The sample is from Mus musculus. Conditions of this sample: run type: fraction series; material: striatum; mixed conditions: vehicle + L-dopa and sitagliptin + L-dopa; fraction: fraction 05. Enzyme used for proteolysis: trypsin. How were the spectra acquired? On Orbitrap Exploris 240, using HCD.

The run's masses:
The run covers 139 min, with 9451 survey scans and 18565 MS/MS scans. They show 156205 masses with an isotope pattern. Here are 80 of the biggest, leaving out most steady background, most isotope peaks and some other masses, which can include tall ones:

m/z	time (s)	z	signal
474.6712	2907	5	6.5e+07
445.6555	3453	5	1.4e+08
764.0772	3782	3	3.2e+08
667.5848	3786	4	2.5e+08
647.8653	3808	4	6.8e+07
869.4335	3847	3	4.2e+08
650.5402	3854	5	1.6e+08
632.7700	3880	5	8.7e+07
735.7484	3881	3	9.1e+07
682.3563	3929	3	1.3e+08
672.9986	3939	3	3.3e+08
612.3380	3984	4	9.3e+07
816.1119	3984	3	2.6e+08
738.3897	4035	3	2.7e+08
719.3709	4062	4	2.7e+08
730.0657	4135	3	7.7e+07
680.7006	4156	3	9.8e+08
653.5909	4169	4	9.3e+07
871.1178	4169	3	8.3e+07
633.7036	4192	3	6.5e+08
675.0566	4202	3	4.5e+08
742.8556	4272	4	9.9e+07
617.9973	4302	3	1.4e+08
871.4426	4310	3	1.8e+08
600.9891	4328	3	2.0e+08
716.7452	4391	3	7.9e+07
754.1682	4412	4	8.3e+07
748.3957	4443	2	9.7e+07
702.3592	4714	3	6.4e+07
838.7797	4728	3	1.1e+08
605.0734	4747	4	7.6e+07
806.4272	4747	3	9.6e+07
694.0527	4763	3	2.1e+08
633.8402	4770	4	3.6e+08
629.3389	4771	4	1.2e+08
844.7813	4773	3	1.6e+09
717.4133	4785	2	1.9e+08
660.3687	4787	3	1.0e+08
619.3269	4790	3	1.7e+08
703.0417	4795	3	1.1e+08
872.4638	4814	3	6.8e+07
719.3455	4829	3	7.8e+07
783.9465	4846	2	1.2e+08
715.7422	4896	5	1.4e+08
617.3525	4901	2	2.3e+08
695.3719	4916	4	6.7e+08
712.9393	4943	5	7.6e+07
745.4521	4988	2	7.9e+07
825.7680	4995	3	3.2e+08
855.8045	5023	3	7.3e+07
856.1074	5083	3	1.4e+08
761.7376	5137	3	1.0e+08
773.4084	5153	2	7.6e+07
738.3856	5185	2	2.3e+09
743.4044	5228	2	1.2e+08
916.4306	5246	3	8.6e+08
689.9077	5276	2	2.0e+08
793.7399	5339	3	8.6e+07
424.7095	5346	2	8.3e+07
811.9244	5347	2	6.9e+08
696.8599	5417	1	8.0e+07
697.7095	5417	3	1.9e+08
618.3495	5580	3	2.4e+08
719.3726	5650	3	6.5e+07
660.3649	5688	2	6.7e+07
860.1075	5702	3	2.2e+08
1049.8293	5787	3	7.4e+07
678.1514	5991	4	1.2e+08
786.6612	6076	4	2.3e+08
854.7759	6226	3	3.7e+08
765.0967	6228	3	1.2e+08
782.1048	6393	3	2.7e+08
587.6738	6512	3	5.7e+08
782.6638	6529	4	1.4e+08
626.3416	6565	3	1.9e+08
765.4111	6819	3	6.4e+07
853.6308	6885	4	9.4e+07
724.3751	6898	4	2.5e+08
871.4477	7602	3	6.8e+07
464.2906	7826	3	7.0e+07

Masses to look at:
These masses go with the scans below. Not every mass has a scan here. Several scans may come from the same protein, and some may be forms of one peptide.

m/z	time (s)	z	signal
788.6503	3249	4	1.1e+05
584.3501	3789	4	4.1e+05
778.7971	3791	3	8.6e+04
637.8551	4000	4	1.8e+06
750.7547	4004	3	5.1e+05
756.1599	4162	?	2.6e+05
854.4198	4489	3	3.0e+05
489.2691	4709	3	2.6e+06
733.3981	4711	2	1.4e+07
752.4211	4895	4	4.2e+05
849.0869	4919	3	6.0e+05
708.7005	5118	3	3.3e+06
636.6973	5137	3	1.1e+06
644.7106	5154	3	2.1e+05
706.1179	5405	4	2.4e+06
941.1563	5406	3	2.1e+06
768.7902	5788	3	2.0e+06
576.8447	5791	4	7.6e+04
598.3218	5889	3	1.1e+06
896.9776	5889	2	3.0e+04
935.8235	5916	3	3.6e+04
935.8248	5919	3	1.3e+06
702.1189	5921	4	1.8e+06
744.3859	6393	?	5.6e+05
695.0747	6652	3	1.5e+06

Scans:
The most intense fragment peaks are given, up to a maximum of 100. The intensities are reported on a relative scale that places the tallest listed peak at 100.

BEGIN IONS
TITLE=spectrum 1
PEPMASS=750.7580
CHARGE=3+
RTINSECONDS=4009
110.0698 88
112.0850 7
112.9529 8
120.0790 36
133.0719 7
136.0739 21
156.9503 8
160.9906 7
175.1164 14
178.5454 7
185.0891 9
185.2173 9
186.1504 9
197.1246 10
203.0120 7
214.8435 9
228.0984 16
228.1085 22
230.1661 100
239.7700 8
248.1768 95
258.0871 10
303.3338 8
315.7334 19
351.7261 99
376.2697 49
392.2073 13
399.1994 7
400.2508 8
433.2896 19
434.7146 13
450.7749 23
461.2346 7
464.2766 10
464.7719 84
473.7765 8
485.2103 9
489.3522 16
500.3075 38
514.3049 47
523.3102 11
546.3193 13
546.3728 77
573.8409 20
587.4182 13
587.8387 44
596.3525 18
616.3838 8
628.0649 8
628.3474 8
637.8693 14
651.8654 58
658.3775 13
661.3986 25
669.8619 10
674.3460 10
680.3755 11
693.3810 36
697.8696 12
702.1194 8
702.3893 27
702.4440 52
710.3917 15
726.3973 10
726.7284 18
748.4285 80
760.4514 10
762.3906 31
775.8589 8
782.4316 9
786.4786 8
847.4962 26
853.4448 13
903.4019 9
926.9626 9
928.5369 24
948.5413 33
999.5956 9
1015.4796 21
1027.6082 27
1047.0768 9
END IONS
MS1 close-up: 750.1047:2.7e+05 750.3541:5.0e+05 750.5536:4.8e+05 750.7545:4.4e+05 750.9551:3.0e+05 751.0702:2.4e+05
Putative peptide: [+229.1629]-K[+229.1629]DPEVFQTVSDGLK[+229.1629]
Assignment confidence: secure
Close rivals: nothing close
Protein: EH domain-containing protein 3 (Ehd3, Q9QXY6)
What each peak is:
- 120.08: imm(F)
- 230.17: intact tag
- 351.73: b2²⁺
- 376.27: y1
- 400.25: b3²⁺
- 464.77: b4²⁺
- 489.35: y2
- 514.30: b5²⁺
- 546.37: y3
- 587.42: b1
- 587.84: b6²⁺
- 651.87: b7²⁺
- 661.40: y4
- 693.38: b8-H2O²⁺
- 702.39: b8²⁺
- 702.44: b2
- 748.43: y5
- 847.50: y6
- 928.54: b4
- 948.54: y7
- 1027.61: b5

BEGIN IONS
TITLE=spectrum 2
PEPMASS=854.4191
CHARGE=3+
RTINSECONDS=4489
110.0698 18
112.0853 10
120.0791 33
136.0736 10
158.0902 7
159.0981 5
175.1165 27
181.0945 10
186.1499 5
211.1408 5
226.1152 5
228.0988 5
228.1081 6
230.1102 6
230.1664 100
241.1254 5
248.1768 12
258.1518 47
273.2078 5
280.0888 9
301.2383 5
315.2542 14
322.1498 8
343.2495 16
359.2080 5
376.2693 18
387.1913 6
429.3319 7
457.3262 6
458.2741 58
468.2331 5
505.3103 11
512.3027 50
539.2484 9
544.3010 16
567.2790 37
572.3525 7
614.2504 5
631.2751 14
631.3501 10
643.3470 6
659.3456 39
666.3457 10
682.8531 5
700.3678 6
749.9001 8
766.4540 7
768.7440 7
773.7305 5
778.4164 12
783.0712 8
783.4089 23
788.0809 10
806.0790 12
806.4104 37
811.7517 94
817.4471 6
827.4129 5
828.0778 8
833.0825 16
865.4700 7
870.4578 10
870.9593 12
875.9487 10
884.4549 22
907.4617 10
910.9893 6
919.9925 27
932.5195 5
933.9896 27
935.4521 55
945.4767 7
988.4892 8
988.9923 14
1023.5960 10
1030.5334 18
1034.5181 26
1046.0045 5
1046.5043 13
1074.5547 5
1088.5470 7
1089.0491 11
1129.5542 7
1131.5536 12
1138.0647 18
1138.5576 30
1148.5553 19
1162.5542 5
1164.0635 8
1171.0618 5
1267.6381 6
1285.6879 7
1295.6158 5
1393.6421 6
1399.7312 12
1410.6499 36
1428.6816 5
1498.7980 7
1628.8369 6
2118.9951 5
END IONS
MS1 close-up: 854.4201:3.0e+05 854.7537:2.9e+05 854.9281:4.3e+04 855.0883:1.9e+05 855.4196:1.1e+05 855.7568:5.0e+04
Putative peptide: [+229.1629]-LDSNFEVNFDK[+229.1629]VPM[+15.9949]EM[+15.9949]R
Assignment confidence: secure
Close rivals: nothing close
Protein: Intermembrane lipid transfer protein VPS13C (Vps13c, Q8BX70)
What each peak is:
- 112.09: imm(R-NH3)
- 120.08: imm(F)
- 158.09: y1-NH3
- 175.12: y1
- 230.17: intact tag
- 258.15: y2-CH4SO
- 315.25: a1
- 322.15: y2
- 343.25: b1
- 387.19: y3-CH4SO
- 458.27: b2
- 572.35: internal DK[+229.1629]V
- 631.28: y5-CH4SO
- 631.35: a4
- 659.35: b4
- 778.42: a5
- 806.41: b5
- 833.08: precursor-CH4SO³⁺
- 875.95: b11-NH3²⁺
- 884.45: b11²⁺
- 907.46: a6
- 933.99: b12²⁺
- 935.45: b6
- 1034.52: b7
- 1148.56: b8
- 1267.64: a9
- 1295.62: b9
- 1410.65: b10

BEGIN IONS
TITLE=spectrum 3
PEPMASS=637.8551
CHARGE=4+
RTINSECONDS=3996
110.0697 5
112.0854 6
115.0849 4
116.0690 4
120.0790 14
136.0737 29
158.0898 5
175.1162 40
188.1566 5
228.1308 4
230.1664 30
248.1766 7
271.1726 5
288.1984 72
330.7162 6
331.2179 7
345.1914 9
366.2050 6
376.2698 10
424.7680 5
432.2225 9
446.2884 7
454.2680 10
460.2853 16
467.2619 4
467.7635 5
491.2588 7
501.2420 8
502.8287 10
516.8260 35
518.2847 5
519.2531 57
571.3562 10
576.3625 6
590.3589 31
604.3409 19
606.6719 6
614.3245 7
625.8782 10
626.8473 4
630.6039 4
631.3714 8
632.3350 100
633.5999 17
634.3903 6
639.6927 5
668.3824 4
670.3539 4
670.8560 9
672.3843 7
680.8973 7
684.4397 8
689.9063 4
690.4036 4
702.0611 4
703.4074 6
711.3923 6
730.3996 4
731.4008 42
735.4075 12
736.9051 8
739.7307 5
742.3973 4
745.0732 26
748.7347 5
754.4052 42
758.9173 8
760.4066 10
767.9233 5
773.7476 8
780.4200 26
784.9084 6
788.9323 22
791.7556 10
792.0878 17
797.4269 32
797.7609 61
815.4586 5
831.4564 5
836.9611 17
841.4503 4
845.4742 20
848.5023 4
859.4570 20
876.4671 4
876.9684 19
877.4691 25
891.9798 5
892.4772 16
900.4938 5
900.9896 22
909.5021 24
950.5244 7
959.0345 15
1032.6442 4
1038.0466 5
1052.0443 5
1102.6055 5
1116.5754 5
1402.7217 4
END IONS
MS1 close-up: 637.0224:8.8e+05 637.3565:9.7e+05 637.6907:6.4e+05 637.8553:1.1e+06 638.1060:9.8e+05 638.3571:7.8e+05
Putative peptide: [+229.1629]-DSSLVQLSESK[+229.1629]RELTELR
Assignment confidence: secure
Close rivals: nothing close
Protein: Calcium-binding and coiled-coil domain-containing protein 1 (Calcoco1, Q8CGU1)
What each peak is:
- 112.09: imm(R-NH3)
- 158.09: y1-NH3
- 175.12: y1
- 228.13: internal VQ
- 230.17: intact tag
- 271.17: y2-NH3
- 288.20: y2
- 345.19: b1
- 432.22: b2
- 454.27: y9³⁺
- 491.26: a3
- 501.24: b3-H2O
- 518.28: y4
- 519.25: b3
- 604.34: a4
- 606.67: y13³⁺
- 614.32: b4-H2O
- 631.37: y5
- 632.34: b4
- 633.60: precursor-NH3⁴⁺
- 639.69: y14³⁺
- 672.38: y9-NH3²⁺
- 680.90: y9²⁺
- 703.41: a5
- 711.39: b15³⁺
- 731.40: b5
- 735.41: y17³⁺
- 736.91: y10-NH3²⁺
- 742.40: y6-H2O
- 754.41: b16³⁺
- 760.41: y6
- 780.42: y11-NH3²⁺
- 788.93: y11²⁺
- 836.96: y12-NH3²⁺
- 841.45: b6-H2O
- 845.47: y12²⁺
- 859.46: b6
- 900.49: y13-H2O²⁺
- 900.99: y13-NH3²⁺
- 909.50: y13²⁺
- 959.03: y14²⁺
- 1102.61: y17²⁺

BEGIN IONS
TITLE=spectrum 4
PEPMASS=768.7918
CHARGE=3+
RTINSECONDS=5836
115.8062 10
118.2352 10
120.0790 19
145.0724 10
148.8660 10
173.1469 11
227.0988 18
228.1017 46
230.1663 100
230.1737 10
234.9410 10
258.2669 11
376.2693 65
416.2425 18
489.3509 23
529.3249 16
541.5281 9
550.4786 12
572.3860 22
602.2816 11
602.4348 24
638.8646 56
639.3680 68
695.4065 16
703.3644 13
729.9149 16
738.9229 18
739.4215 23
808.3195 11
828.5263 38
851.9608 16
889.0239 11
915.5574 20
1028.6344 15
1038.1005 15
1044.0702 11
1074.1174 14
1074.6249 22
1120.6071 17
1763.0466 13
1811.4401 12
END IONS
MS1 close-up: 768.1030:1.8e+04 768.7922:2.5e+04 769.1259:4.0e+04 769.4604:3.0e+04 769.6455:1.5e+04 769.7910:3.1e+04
Putative peptide: [+229.1629]-WIFK[+229.1629]QDLSPELLK[+229.1629]
Assignment confidence: secure
Close rivals: nothing close
Protein: Rab3 GTPase-activating protein non-catalytic subunit (Rab3gap2, Q8BMG7)
What each peak is:
- 120.08: imm(F)
- 230.17: intact tag
- 376.27: y1
- 416.24: b1
- 489.35: y2
- 529.32: b2
- 602.43: y3
- 638.86: b6²⁺
- 639.37: b6²⁺ isotope
- 695.41: b7²⁺
- 729.91: b8-H2O²⁺
- 738.92: b8²⁺
- 739.42: b8²⁺ isotope
- 828.53: y5
- 851.96: b10²⁺
- 915.56: y6
- 1028.63: y7

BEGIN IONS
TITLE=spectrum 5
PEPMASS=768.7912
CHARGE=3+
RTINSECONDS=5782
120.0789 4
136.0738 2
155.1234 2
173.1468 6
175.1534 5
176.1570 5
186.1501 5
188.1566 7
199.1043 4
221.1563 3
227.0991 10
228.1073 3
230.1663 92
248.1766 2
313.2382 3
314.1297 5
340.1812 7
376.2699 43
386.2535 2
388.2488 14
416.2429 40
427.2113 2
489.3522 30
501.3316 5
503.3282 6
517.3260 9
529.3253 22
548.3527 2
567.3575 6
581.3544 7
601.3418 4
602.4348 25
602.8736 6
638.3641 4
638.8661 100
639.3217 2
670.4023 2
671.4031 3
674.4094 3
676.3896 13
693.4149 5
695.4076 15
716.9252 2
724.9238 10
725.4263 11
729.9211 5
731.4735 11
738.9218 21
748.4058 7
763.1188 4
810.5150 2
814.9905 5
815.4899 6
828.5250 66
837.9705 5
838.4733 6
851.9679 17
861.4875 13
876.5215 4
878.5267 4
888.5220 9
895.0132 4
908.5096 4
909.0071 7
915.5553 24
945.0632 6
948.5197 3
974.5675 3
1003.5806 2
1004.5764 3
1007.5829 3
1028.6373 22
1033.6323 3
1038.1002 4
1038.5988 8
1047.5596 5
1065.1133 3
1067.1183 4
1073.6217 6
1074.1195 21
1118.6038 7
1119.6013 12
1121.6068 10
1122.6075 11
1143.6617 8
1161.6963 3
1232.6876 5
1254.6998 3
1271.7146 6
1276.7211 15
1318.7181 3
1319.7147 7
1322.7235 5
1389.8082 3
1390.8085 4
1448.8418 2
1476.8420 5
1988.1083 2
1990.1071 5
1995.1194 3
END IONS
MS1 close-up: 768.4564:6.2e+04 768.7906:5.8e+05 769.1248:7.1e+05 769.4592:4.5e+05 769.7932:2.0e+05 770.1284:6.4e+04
Same precursor as scan 4. The peaks in common include scan 4's b8²⁺, b10²⁺, y1, y2, y3, y5, y6 and y7.
Putative peptide: [+229.1629]-WIFK[+229.1629]QDLSPELLK[+229.1629]
Assignment confidence: secure
Close rivals: nothing close
Protein: Rab3 GTPase-activating protein non-catalytic subunit (Rab3gap2, Q8BMG7)
What each peak is:
- 120.08: imm(F)
- 199.10: internal PE-CO
- 227.10: internal PE
- 230.17: intact tag
- 314.13: internal SPE
- 340.18: internal PEL
- 376.27: y1
- 388.25: a1
- 416.24: b1
- 427.21: internal LSPE
- 489.35: y2
- 501.33: a2
- 517.33: b4²⁺
- 529.33: b2
- 581.35: b5²⁺
- 601.34: internal K[+229.1629]QD
- 602.43: y3
- 638.87: b6²⁺
- 676.39: b3
- 695.41: b7²⁺
- 729.92: b8-H2O²⁺
- 731.47: y4
- 738.92: b8²⁺
- 748.41: internal FK[+229.1629]QD
- 763.12: precursor-NH3³⁺
- 810.52: y5-H2O
- 814.99: y10²⁺
- 815.49: y10²⁺ isotope
- 828.53: y5
- 851.97: b10²⁺
- 888.52: y11²⁺
- 908.51: b11²⁺
- 909.01: b11²⁺ isotope
- 915.56: y6
- 945.06: y12²⁺
- 1028.64: y7
- 1143.66: y8
- 1161.70: b5
- 1254.70: y9-NH3
- 1271.71: y9
- 1276.72: b6
- 1389.81: b7
- 1390.81: b7 isotope
- 1448.84: a8
- 1476.84: b8

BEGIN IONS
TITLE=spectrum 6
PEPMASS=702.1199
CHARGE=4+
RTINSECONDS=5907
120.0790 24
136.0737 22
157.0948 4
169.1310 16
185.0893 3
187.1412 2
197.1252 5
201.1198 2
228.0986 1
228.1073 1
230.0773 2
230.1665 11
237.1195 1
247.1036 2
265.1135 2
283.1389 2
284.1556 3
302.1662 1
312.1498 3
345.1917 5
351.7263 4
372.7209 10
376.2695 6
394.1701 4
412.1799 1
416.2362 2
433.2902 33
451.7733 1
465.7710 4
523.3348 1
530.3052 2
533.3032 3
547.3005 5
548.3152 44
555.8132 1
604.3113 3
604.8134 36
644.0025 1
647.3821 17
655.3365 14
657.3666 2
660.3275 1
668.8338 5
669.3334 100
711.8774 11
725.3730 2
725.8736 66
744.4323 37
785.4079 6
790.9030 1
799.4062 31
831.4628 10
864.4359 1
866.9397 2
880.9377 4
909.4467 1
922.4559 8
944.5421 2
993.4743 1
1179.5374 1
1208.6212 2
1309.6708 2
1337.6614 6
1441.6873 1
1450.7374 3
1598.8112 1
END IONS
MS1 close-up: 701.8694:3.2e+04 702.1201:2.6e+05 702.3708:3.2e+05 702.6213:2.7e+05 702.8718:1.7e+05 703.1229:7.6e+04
Putative peptide: [+229.1629]-DK[+229.1629]PMYDEIFYTLSPVDGK[+229.1629]
Assignment confidence: secure
Close rivals: nothing close
Protein: EH domain-containing protein 3 (Ehd3, Q9QXY6)
What each peak is:
- 120.08: imm(F)
- 136.07: imm(Y)
- 157.09: internal SP-CO
- 169.13: internal PV-CO
- 185.09: internal SP
- 197.13: internal PV
- 201.12: internal LS
- 230.17: intact tag
- 237.12: internal YT-CO
- 247.10: internal YT-H2O
- 265.11: internal YT
- 284.16: internal SPV
- 302.17: internal TLS
- 312.15: internal PVD
- 345.19: b1
- 351.73: b2²⁺
- 372.72: y5²⁺
- 376.27: y1
- 394.17: internal FYT-H2O
- 412.18: internal FYT
- 416.24: y6²⁺
- 433.29: y2
- 465.77: b4²⁺
- 530.31: y3-H2O
- 547.30: b5²⁺
- 548.32: y3
- 604.81: b6²⁺
- 647.38: y4
- 660.33: b7-H2O²⁺
- 669.33: b7²⁺
- 725.87: b8²⁺
- 744.43: y5
- 799.41: b9²⁺
- 831.46: y6
- 880.94: b10²⁺
- 922.46: b11-H2O²⁺
- 944.54: y7
- 1208.62: b6
- 1309.67: a7
- 1337.66: b7
- 1450.74: b8

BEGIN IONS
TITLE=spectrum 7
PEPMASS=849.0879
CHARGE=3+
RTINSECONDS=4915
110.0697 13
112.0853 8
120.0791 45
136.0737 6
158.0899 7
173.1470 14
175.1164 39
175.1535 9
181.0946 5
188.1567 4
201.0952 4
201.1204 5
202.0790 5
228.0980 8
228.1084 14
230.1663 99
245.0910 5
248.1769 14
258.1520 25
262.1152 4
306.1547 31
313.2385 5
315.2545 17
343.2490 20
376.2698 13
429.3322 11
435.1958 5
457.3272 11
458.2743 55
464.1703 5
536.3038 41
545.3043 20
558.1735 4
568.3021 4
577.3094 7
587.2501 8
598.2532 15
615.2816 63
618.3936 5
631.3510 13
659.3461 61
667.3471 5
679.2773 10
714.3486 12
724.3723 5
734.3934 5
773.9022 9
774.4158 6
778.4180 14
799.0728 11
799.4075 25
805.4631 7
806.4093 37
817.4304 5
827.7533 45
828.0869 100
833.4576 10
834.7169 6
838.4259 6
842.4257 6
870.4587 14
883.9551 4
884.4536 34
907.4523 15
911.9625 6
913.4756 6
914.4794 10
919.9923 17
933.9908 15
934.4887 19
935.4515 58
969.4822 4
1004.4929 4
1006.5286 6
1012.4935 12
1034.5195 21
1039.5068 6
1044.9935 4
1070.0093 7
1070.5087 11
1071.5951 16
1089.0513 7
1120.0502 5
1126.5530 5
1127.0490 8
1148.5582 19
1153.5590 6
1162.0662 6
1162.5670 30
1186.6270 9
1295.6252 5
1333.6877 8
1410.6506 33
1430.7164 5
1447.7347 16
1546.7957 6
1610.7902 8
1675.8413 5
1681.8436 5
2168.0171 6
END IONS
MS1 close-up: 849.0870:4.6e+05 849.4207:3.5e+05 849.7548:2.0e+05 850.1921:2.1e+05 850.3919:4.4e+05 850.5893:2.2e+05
Relative to scan 2, the neutral mass is about 15.99 Da lighter. Shared peaks include scan 2's b6, b7, b8, b9, b10, b11²⁺, b12²⁺ and y1. Shifted by that mass: that scan's y2 to 306.15.
Putative peptide: [+229.1629]-LDSNFEVNFDK[+229.1629]VPM[+15.9949]EMR
Assignment confidence: secure
Close rivals: nothing close
Protein: Intermembrane lipid transfer protein VPS13C (Vps13c, Q8BX70)
What each peak is:
- 112.09: imm(R-NH3)
- 120.08: imm(F)
- 158.09: y1-NH3
- 175.12: y1
- 230.17: intact tag
- 306.15: y2
- 315.25: a1
- 343.25: b1
- 435.20: y3
- 458.27: b2
- 464.17: internal DSNF
- 536.30: y7-CH4SO²⁺
- 545.30: b3
- 568.30: y7²⁺
- 615.28: y5-CH4SO
- 631.35: a4
- 659.35: b4
- 679.28: y5
- 714.35: y6-CH4SO
- 734.39: internal NFDK[+229.1629]
- 778.42: a5
- 806.41: b5
- 827.75: precursor-CH4SO³⁺
- 828.09: precursor-CH4SO³⁺ isotope
- 884.45: b11²⁺
- 907.45: a6
- 933.99: b12²⁺
- 934.49: b12²⁺ isotope
- 935.45: b6
- 1006.53: a7
- 1034.52: b7
- 1071.60: y7-CH4SO
- 1148.56: b8
- 1186.63: y8-CH4SO
- 1295.63: b9
- 1333.69: y9-CH4SO
- 1410.65: b10
- 1447.73: y10-CH4SO
- 1546.80: y11-CH4SO
- 1610.79: y11
- 1675.84: y12-CH4SO

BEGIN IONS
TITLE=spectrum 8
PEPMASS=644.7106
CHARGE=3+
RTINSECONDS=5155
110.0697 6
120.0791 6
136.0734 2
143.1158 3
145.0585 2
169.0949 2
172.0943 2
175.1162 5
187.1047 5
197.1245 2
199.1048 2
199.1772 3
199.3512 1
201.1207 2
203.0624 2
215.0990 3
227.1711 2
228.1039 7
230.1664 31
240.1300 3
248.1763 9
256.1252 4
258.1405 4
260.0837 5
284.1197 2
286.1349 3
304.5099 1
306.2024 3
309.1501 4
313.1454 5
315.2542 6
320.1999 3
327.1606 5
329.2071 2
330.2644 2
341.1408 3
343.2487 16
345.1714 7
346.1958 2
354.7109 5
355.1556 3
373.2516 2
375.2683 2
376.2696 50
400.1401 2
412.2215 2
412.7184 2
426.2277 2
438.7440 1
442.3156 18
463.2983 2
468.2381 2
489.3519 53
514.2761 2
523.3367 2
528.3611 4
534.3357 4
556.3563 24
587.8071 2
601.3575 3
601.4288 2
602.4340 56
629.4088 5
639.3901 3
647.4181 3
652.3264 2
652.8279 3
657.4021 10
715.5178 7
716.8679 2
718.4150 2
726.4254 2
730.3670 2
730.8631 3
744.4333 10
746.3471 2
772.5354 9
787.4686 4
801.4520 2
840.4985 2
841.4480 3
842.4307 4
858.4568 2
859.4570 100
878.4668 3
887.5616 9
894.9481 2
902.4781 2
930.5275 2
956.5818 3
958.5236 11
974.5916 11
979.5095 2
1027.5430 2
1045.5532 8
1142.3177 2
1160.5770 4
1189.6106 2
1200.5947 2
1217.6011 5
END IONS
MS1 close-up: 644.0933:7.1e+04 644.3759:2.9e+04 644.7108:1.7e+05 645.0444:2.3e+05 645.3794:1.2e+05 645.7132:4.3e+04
Putative peptide: [+229.1629]-IVNTSDVSDGILLK[+229.1629]
Assignment confidence: secure
Close rivals: nothing close
Protein: Intermembrane lipid transfer protein VPS13C (Vps13c, Q8BX70)
What each peak is:
- 169.09: internal VS-H2O
- 187.10: internal VS
- 199.18: internal IL-CO
- 203.06: internal SD
- 215.10: internal DV
- 227.17: internal IL
- 230.17: intact tag
- 260.08: internal SDG
- 286.13: internal DGI
- 315.25: a1
- 343.25: b1
- 376.27: y1
- 442.32: b2
- 489.35: y2
- 528.36: a3
- 556.36: b3
- 602.43: y3
- 629.41: a4
- 639.39: b4-H2O
- 657.40: b4
- 715.52: y4
- 726.43: b5-H2O
- 744.43: b5
- 772.54: y5
- 841.45: b6-H2O
- 842.43: b6-NH3
- 859.46: b6
- 887.56: y6
- 930.53: a7
- 956.58: y7-H2O
- 958.52: b7
- 974.59: y7
- 1027.54: b8-H2O
- 1045.55: b8
- 1160.58: b9
- 1189.61: a10
- 1217.60: b10

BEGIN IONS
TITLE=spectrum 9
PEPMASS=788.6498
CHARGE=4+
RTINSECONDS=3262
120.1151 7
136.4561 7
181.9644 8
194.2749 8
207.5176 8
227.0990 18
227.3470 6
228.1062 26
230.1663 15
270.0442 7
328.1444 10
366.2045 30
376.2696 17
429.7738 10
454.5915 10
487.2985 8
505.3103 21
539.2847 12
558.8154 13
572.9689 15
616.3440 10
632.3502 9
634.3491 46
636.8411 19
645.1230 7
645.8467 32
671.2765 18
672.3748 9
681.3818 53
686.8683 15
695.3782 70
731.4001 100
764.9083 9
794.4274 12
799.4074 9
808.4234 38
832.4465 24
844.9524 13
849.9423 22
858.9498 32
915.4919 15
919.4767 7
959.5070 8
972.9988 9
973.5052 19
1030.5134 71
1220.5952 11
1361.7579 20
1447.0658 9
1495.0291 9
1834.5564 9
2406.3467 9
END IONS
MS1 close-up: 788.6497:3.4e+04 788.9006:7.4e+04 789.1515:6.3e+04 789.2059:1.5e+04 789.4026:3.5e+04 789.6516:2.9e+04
Putative peptide: [+229.1629]-K[+229.1629]RDEESSVPETIDDLM[+15.9949]TPEEK[+229.1629]
Assignment confidence: secure
Close rivals: nothing close
Protein: Intermembrane lipid transfer protein VPS13C (Vps13c, Q8BX70)
What each peak is:
- 227.10: internal PE
- 230.17: intact tag
- 328.14: internal PET
- 366.20: y4²⁺
- 376.27: y1
- 429.77: b3²⁺
- 487.30: y2-H2O
- 505.31: y2
- 539.28: b10³⁺
- 558.82: b5²⁺
- 572.97: b11³⁺
- 616.34: y3-H2O
- 634.35: y3
- 636.84: b7-H2O²⁺
- 645.85: b7²⁺
- 671.28: internal PETIDD
- 686.87: b8-NH3²⁺
- 695.38: b8²⁺
- 731.40: y4
- 808.42: b10²⁺
- 832.45: y5
- 849.94: b11-H2O²⁺
- 858.95: b11²⁺
- 915.49: b12²⁺
- 973.00: b13²⁺
- 973.51: b13²⁺ isotope
- 1030.51: b14²⁺

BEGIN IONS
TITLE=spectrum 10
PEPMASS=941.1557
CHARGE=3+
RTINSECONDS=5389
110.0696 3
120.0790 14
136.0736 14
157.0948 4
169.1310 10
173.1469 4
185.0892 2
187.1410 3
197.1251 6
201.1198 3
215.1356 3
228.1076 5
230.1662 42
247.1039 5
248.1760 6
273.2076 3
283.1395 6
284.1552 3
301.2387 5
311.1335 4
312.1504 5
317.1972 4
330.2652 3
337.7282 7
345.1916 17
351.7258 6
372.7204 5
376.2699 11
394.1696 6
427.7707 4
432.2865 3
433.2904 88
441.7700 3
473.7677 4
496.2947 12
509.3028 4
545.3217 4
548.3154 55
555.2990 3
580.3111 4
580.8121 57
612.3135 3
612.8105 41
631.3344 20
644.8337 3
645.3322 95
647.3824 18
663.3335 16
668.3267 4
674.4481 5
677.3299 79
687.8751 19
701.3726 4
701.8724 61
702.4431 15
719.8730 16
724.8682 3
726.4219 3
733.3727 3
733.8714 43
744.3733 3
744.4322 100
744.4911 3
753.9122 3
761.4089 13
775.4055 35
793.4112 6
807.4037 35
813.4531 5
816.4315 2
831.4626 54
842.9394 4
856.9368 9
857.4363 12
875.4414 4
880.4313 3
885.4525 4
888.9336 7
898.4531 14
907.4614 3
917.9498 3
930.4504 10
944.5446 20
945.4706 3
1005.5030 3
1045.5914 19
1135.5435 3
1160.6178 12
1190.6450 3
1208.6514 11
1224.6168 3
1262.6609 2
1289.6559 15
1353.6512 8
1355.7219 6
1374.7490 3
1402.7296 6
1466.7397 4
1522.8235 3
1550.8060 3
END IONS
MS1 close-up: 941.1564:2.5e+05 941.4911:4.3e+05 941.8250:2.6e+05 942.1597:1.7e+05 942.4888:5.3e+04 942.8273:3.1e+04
Against scan 6, this peptide measures about 15.99 Da heavier. The peaks in common include that scan's y1, y2, y3, y4, y5, y5²⁺, y6 and y7. Shifted by that mass, divided by the ion's charge: that scan's b4²⁺ to 473.77, b5²⁺ to 555.30, b6 to 1224.62, b6²⁺ to 612.81, b7 to 1353.65.
Putative peptide: [+229.1629]-DK[+229.1629]PM[+15.9949]YDEIFYTLSPVDGK[+229.1629]
Assignment confidence: secure
Close rivals: nothing close
Protein: EH domain-containing protein 3 (Ehd3, Q9QXY6)
What each peak is:
- 120.08: imm(F)
- 136.07: imm(Y)
- 157.09: internal SP-CO
- 169.13: internal PV-CO
- 185.09: internal SP
- 187.14: internal TL-CO
- 197.13: internal PV
- 201.12: internal LS
- 215.14: internal TL
- 230.17: intact tag
- 283.14: internal FY-CO
- 284.16: internal SPV
- 311.13: internal FY
- 312.15: internal PVD
- 317.20: a1
- 345.19: b1
- 351.73: b2²⁺
- 372.72: y5²⁺
- 376.27: y1
- 433.29: y2
- 473.77: b4²⁺
- 548.32: y3
- 555.30: b5²⁺
- 612.81: b6²⁺
- 647.38: y4
- 668.33: b7-H2O²⁺
- 674.45: a2
- 677.33: b7²⁺
- 702.44: b2
- 724.87: b8-H2O²⁺
- 726.42: y5-H2O
- 733.87: b8²⁺
- 744.43: y5
- 807.40: b9²⁺
- 813.45: y6-H2O
- 831.46: y6
- 856.94: y13²⁺
- 857.44: y13²⁺ isotope
- 888.93: b10²⁺
- 930.45: b11-H2O²⁺
- 944.54: y7
- 1045.59: y8
- 1160.62: b6-CH4SO
- 1190.65: y9-H2O
- 1208.65: y9
- 1224.62: b6
- 1289.66: b7-CH4SO
- 1353.65: b7
- 1355.72: y10
- 1466.74: b8

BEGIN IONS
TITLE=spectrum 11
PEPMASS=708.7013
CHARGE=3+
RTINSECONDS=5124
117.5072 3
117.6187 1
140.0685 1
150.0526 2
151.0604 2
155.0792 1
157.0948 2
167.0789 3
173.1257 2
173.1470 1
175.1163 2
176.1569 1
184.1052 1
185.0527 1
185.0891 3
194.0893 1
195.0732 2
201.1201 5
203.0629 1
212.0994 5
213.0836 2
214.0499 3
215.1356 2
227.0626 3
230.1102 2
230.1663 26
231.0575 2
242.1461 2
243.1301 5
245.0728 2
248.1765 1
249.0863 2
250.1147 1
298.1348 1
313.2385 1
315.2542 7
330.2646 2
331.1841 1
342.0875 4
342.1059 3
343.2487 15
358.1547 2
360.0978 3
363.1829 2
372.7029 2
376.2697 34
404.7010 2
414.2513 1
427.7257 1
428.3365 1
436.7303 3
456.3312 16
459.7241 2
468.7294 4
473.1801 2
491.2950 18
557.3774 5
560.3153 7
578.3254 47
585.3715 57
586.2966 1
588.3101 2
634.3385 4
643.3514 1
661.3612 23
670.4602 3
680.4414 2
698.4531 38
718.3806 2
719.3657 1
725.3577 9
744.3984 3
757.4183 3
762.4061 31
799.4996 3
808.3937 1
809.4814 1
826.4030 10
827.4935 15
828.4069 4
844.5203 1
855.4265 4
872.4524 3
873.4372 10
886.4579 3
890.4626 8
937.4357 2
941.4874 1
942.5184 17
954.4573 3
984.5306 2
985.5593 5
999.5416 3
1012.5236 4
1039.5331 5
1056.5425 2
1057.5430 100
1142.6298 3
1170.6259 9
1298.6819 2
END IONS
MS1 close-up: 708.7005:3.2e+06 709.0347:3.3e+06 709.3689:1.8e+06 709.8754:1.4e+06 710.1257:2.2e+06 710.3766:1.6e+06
Putative peptide: [+229.1629]-ILELEDDIQTM[+15.9949]SDK[+229.1629]
Assignment confidence: secure
Close rivals: nothing close
Protein: Calcium-binding and coiled-coil domain-containing protein 1 (Calcoco1, Q8CGU1)
What each peak is:
- 185.05: internal SD-H2O
- 203.06: internal SD
- 212.10: internal QT-H2O
- 215.14: internal LE-CO
- 227.06: internal ED-H2O
- 230.11: internal QT
- 230.17: intact tag
- 231.06: internal DD
- 242.15: internal IQ
- 243.13: internal LE
- 245.07: internal ED
- 249.09: internal TM[+15.9949]
- 315.25: a1
- 331.18: y4-CH4SO²⁺
- 342.09: internal EDD-H2O
- 343.25: b1
- 358.15: internal LED
- 360.10: internal EDD
- 363.18: y4²⁺
- 376.27: y1
- 404.70: y5-H2O²⁺
- 428.34: a2
- 456.33: b2
- 468.73: y6-H2O²⁺
- 473.18: internal LEDD
- 491.30: y2
- 557.38: a3
- 560.32: y3-H2O
- 578.33: y3
- 585.37: b3
- 661.36: y4-CH4SO
- 670.46: a4
- 680.44: b4-H2O
- 698.45: b4
- 725.36: y4
- 762.41: y5-CH4SO
- 799.50: a5
- 808.39: y5-H2O
- 809.48: b5-H2O
- 826.40: y5
- 827.49: b5
- 890.46: y6-CH4SO
- 937.44: y6-NH3
- 942.52: b6
- 954.46: y6
- 1039.53: b7-H2O
- 1057.54: b7
- 1142.63: a8
- 1170.63: b8
- 1298.68: b9

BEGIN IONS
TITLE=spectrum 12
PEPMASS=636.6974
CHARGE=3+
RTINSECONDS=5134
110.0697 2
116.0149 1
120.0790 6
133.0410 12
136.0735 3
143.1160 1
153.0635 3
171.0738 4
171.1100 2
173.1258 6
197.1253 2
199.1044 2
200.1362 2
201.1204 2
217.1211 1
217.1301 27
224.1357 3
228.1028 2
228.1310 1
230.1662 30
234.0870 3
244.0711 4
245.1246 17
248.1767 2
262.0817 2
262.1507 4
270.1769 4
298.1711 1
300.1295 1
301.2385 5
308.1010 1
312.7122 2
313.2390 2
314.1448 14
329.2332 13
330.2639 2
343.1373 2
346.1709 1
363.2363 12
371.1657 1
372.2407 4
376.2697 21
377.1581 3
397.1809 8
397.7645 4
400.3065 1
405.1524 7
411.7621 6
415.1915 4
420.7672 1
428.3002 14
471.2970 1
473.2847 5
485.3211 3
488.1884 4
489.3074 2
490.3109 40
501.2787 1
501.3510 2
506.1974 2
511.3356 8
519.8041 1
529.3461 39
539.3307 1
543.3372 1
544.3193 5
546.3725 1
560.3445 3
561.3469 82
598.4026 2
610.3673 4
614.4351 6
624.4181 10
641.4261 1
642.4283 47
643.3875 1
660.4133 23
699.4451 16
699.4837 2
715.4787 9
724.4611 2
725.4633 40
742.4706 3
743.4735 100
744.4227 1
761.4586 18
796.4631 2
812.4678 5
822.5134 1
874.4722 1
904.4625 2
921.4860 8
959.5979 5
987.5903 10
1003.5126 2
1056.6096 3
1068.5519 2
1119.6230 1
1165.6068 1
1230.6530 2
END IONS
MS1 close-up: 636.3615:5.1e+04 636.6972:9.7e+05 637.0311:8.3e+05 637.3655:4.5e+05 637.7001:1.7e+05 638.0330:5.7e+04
Putative peptide: [+229.1629]-VVTLTPFC[+57.0215]TVANK[+229.1629]
Assignment confidence: secure
Close rivals: nothing close
Protein: Intermembrane lipid transfer protein VPS13C (Vps13c, Q8BX70)
What each peak is:
- 120.08: imm(F)
- 133.04: imm(C(cam))
- 143.12: internal VA-CO
- 171.11: internal VA
- 173.13: internal VT-CO
- 199.10: internal TP
- 201.12: internal VT
- 217.13: internal PF-CO
- 230.17: intact tag
- 234.09: internal C[+57.0215]T-CO
- 244.07: internal C[+57.0215]T-H2O
- 245.12: internal PF
- 262.08: internal C[+57.0215]T
- 301.24: a1
- 308.10: internal FC[+57.0215]
- 329.23: b1
- 346.17: internal TPF
- 376.27: y1
- 400.31: a2
- 405.15: internal PFC[+57.0215]
- 428.30: b2
- 473.28: y2-NH3
- 490.31: y2
- 501.35: a3
- 506.20: internal TPFC[+57.0215]
- 511.34: b3-H2O
- 529.35: b3
- 543.34: y3-H2O
- 544.32: y3-NH3
- 561.35: y3
- 614.44: a4
- 624.42: b4-H2O
- 642.43: b4
- 643.39: y4-NH3
- 660.41: y4
- 715.48: a5
- 725.46: b5-H2O
- 743.47: b5
- 761.46: y5
- 822.51: b6-H2O
- 904.46: y6-NH3
- 921.49: y6
- 959.60: a7
- 987.59: b7
- 1068.55: y7
- 1165.61: y8
- 1230.65: b9-H2O

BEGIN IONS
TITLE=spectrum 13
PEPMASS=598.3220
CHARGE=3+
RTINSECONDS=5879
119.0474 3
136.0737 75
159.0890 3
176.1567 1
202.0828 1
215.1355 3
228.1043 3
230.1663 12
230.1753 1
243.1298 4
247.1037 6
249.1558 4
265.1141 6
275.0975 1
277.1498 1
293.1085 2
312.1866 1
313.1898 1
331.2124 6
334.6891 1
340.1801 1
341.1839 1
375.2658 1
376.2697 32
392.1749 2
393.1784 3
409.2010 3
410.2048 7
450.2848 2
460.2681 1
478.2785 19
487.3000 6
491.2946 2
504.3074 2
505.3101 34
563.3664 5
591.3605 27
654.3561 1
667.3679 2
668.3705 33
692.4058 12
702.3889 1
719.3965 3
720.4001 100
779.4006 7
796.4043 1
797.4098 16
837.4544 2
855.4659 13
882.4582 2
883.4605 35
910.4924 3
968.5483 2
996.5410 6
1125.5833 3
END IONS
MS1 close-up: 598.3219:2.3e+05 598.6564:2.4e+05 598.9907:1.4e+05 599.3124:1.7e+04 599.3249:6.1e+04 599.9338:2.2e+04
Putative peptide: [+229.1629]-TFLEYLEYEK[+229.1629]
Assignment confidence: secure
Close rivals: nothing close
Protein: Rab3 GTPase-activating protein non-catalytic subunit (Rab3gap2, Q8BMG7)
What each peak is:
- 136.07: imm(Y)
- 215.14: internal LE-CO
- 230.17: intact tag
- 243.13: internal LE
- 249.16: internal YL-CO
- 265.11: internal EY-CO
- 275.10: internal EY-H2O
- 277.15: internal YL
- 293.11: internal EY
- 331.21: b1
- 334.69: y3²⁺
- 376.27: y1
- 450.28: a2
- 460.27: b2-H2O
- 478.28: b2
- 487.30: y2-H2O
- 505.31: y2
- 563.37: a3
- 591.36: b3
- 668.37: y3
- 692.41: a4
- 702.39: b4-H2O
- 720.40: b4
- 779.40: y4-H2O
- 797.41: y4
- 855.47: a5
- 883.46: b5
- 910.49: y5
- 968.55: a6
- 996.54: b6
- 1125.58: b7

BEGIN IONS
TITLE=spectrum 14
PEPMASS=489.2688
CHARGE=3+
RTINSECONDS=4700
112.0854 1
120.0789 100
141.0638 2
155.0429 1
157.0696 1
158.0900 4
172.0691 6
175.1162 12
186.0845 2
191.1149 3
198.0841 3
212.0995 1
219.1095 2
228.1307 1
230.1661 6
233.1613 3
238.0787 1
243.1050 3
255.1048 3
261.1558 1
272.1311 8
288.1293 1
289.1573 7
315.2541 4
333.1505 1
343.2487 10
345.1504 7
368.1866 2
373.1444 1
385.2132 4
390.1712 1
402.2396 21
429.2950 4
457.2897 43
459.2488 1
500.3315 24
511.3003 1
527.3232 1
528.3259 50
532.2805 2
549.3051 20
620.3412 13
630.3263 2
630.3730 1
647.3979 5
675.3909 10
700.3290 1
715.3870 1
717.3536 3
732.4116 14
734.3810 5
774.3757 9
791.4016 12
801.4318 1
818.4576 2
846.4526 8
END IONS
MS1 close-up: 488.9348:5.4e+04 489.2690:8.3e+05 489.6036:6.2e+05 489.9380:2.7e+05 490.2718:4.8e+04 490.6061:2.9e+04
Putative peptide: [+229.1629]-LNAFGNAFLNR
Assignment confidence: secure
Close rivals: nothing close
Protein: EH domain-containing protein 3 (Ehd3, Q9QXY6) (or a close relative)
What each peak is:
- 112.09: imm(R-NH3)
- 120.08: imm(F)
- 158.09: y1-NH3
- 172.07: internal GN
- 175.12: y1
- 186.08: internal NA
- 191.11: internal AF-CO
- 219.11: internal AF
- 228.13: internal LN
- 230.17: intact tag
- 233.16: internal FL-CO
- 243.11: internal GNA
- 261.16: internal FL
- 272.13: y2-NH3
- 289.16: y2
- 315.25: a1
- 333.15: internal NAF
- 343.25: b1
- 385.21: y3-NH3
- 390.17: internal NAFG
- 402.24: y3
- 429.30: a2
- 457.29: b2
- 500.33: a3
- 511.30: b3-NH3
- 528.33: b3
- 532.28: y4-NH3
- 549.31: y4
- 620.34: y5
- 647.40: a4
- 675.39: b4
- 715.39: b5-NH3
- 717.35: y6-NH3
- 732.41: b5
- 734.38: y6
- 774.38: y7-NH3
- 791.40: y7
- 818.46: a6
- 846.45: b6

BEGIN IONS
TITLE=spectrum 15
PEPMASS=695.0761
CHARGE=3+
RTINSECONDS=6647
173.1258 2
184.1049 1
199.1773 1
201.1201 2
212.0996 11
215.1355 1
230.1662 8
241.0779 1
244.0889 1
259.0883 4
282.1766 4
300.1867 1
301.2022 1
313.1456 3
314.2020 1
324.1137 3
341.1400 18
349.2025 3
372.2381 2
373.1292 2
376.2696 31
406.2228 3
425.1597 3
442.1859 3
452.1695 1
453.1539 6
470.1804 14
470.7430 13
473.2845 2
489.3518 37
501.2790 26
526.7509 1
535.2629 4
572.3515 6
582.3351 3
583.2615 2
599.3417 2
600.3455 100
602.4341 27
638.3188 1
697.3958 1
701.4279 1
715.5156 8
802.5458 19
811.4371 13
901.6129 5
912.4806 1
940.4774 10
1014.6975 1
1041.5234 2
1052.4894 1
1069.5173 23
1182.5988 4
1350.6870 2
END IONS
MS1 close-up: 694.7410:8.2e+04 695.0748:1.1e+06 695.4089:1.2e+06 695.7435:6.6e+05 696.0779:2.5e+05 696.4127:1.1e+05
Putative peptide: [+229.1629]-AAEVPNEELVSLLLK[+229.1629]
Assignment confidence: secure
Close rivals: nothing close
Protein: Intermembrane lipid transfer protein VPS13C (Vps13c, Q8BX70)
What each peak is:
- 173.13: internal SL-CO
- 184.10: internal PN-CO
- 201.12: internal SL
- 212.10: internal PN
- 230.17: intact tag
- 241.08: internal EE-H2O
- 244.09: internal NE
- 259.09: internal EE
- 282.18: internal LVS-H2O
- 300.19: internal LVS
- 301.20: b1
- 314.20: internal SLL
- 341.14: internal PNE
- 372.24: b2
- 373.13: internal NEE
- 376.27: y1
- 470.18: internal PNEE
- 473.28: a3
- 489.35: y2
- 501.28: b3
- 572.35: a4
- 582.34: b4-H2O
- 583.26: internal PNEEL
- 600.35: b4
- 602.43: y3
- 697.40: b5
- 715.52: y4
- 802.55: y5
- 811.44: b6
- 901.61: y6
- 912.48: a7
- 940.48: b7
- 1014.70: y7
- 1041.52: a8
- 1052.49: b8-NH3
- 1069.52: b8
- 1182.60: b9
- 1350.69: b11-H2O

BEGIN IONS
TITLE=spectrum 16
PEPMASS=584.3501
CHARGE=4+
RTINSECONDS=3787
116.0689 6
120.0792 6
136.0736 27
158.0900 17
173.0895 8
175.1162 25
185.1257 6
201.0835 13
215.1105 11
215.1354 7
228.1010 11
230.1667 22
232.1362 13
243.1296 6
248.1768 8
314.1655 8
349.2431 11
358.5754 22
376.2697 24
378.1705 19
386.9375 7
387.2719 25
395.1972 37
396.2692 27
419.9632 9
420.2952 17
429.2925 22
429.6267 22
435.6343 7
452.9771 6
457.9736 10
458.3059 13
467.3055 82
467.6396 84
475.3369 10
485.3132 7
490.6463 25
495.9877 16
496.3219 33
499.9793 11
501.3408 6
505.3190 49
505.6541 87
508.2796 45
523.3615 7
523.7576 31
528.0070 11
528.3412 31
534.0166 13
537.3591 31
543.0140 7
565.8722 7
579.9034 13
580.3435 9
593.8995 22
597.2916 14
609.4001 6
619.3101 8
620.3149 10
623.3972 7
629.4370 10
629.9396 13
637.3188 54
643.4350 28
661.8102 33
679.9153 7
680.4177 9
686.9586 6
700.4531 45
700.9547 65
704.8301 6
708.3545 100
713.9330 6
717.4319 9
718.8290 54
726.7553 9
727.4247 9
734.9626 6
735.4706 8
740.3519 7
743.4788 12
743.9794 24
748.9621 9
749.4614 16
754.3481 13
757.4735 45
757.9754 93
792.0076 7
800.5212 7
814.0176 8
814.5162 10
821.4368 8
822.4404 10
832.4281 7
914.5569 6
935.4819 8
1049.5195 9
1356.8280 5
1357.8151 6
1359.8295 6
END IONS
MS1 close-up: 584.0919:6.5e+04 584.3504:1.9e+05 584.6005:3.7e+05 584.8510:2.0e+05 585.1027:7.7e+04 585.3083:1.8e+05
Putative peptide: [+229.1629]-K[+229.1629]K[+229.1629]ELVNNLAEIYGR
Assignment confidence: secure
Close rivals: nothing close
Protein: EH domain-containing protein 3 (Ehd3, Q9QXY6)
What each peak is:
- 136.07: imm(Y)
- 158.09: y1-NH3
- 173.09: internal AE-CO
- 175.12: y1
- 185.13: internal LA
- 201.08: internal AE
- 215.11: y2-NH3
- 215.14: internal EL-CO
- 230.17: intact tag
- 232.14: y2
- 243.13: internal EL
- 314.17: internal LAE
- 358.58: b3³⁺
- 378.17: y3-NH3
- 395.20: y3
- 396.27: b4³⁺
- 429.29: b5³⁺
- 429.63: b5³⁺ isotope
- 467.31: b6³⁺
- 467.64: b6³⁺ isotope
- 505.32: b7³⁺
- 505.65: b7³⁺ isotope
- 508.28: y4
- 537.36: b3²⁺
- 543.01: b8³⁺
- 593.90: b4²⁺
- 619.31: y5-H2O
- 637.32: y5
- 643.44: b5²⁺
- 700.45: b6²⁺
- 700.95: b6²⁺ isotope
- 708.35: y6
- 748.96: b7-NH3²⁺
- 749.46: b7-NH3²⁺ isotope
- 757.47: b7²⁺
- 814.02: b8²⁺
- 814.52: b8²⁺ isotope
- 821.44: y7
- 935.48: y8
- 1049.52: y9

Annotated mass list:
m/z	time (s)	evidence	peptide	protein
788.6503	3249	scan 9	[+229.1629]-K[+229.1629]RDEESSVPETIDDLM[+15.9949]TPEEK[+229.1629]	Vps13c
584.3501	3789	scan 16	[+229.1629]-K[+229.1629]K[+229.1629]ELVNNLAEIYGR	Ehd3
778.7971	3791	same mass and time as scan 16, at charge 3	[+229.1629]-K[+229.1629]K[+229.1629]ELVNNLAEIYGR	Ehd3
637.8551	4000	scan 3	[+229.1629]-DSSLVQLSESK[+229.1629]RELTELR	Calcoco1
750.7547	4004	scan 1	[+229.1629]-K[+229.1629]DPEVFQTVSDGLK[+229.1629]	Ehd3
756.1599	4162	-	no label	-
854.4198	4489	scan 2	[+229.1629]-LDSNFEVNFDK[+229.1629]VPM[+15.9949]EM[+15.9949]R	Vps13c
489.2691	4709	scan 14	[+229.1629]-LNAFGNAFLNR	Ehd3 (or a close relative)
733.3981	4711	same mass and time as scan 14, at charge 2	[+229.1629]-LNAFGNAFLNR	Ehd3 (or a close relative)
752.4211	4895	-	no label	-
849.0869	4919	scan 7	[+229.1629]-LDSNFEVNFDK[+229.1629]VPM[+15.9949]EMR	Vps13c
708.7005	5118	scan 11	[+229.1629]-ILELEDDIQTM[+15.9949]SDK[+229.1629]	Calcoco1
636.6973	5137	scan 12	[+229.1629]-VVTLTPFC[+57.0215]TVANK[+229.1629]	Vps13c
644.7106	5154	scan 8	[+229.1629]-IVNTSDVSDGILLK[+229.1629]	Vps13c
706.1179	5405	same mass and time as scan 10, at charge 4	[+229.1629]-DK[+229.1629]PM[+15.9949]YDEIFYTLSPVDGK[+229.1629]	Ehd3
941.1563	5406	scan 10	[+229.1629]-DK[+229.1629]PM[+15.9949]YDEIFYTLSPVDGK[+229.1629]	Ehd3
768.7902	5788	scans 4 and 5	[+229.1629]-WIFK[+229.1629]QDLSPELLK[+229.1629]	Rab3gap2
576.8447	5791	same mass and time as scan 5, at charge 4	[+229.1629]-WIFK[+229.1629]QDLSPELLK[+229.1629]	Rab3gap2
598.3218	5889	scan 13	[+229.1629]-TFLEYLEYEK[+229.1629]	Rab3gap2
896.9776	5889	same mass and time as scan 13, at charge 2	[+229.1629]-TFLEYLEYEK[+229.1629]	Rab3gap2
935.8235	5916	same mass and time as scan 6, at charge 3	[+229.1629]-DK[+229.1629]PMYDEIFYTLSPVDGK[+229.1629]	Ehd3
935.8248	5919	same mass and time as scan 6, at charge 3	[+229.1629]-DK[+229.1629]PMYDEIFYTLSPVDGK[+229.1629]	Ehd3
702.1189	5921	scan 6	[+229.1629]-DK[+229.1629]PMYDEIFYTLSPVDGK[+229.1629]	Ehd3
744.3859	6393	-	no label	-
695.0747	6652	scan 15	[+229.1629]-AAEVPNEELVSLLLK[+229.1629]	Vps13c

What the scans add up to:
- Scans 1, 6, 10, 14 and 16: 4 peptides of EH domain-containing protein 3 (Ehd3, Q9QXY6). These scans cover residues 13-26, 125-135, 328-341 and 444-461 of its 535 residues. 1 of the peptides could also come from a close relative.
- Scans 2, 7, 8, 9, 12 and 15: 5 peptides of Intermembrane lipid transfer protein VPS13C (Vps13c, Q8BX70). These scans cover residues 484-504, 899-913, 1492-1505, 2860-2872 and 3151-3167 of its 3748 residues.
- Scans 3 and 11: 2 peptides of Calcium-binding and coiled-coil domain-containing protein 1 (Calcoco1, Q8CGU1). These scans cover residues 230-243 and 459-476 of its 691 residues.
- Scans 4, 5 and 13: 2 peptides of Rab3 GTPase-activating protein non-catalytic subunit (Rab3gap2, Q8BMG7). These scans cover residues 710-719 and 943-955 of its 1366 residues.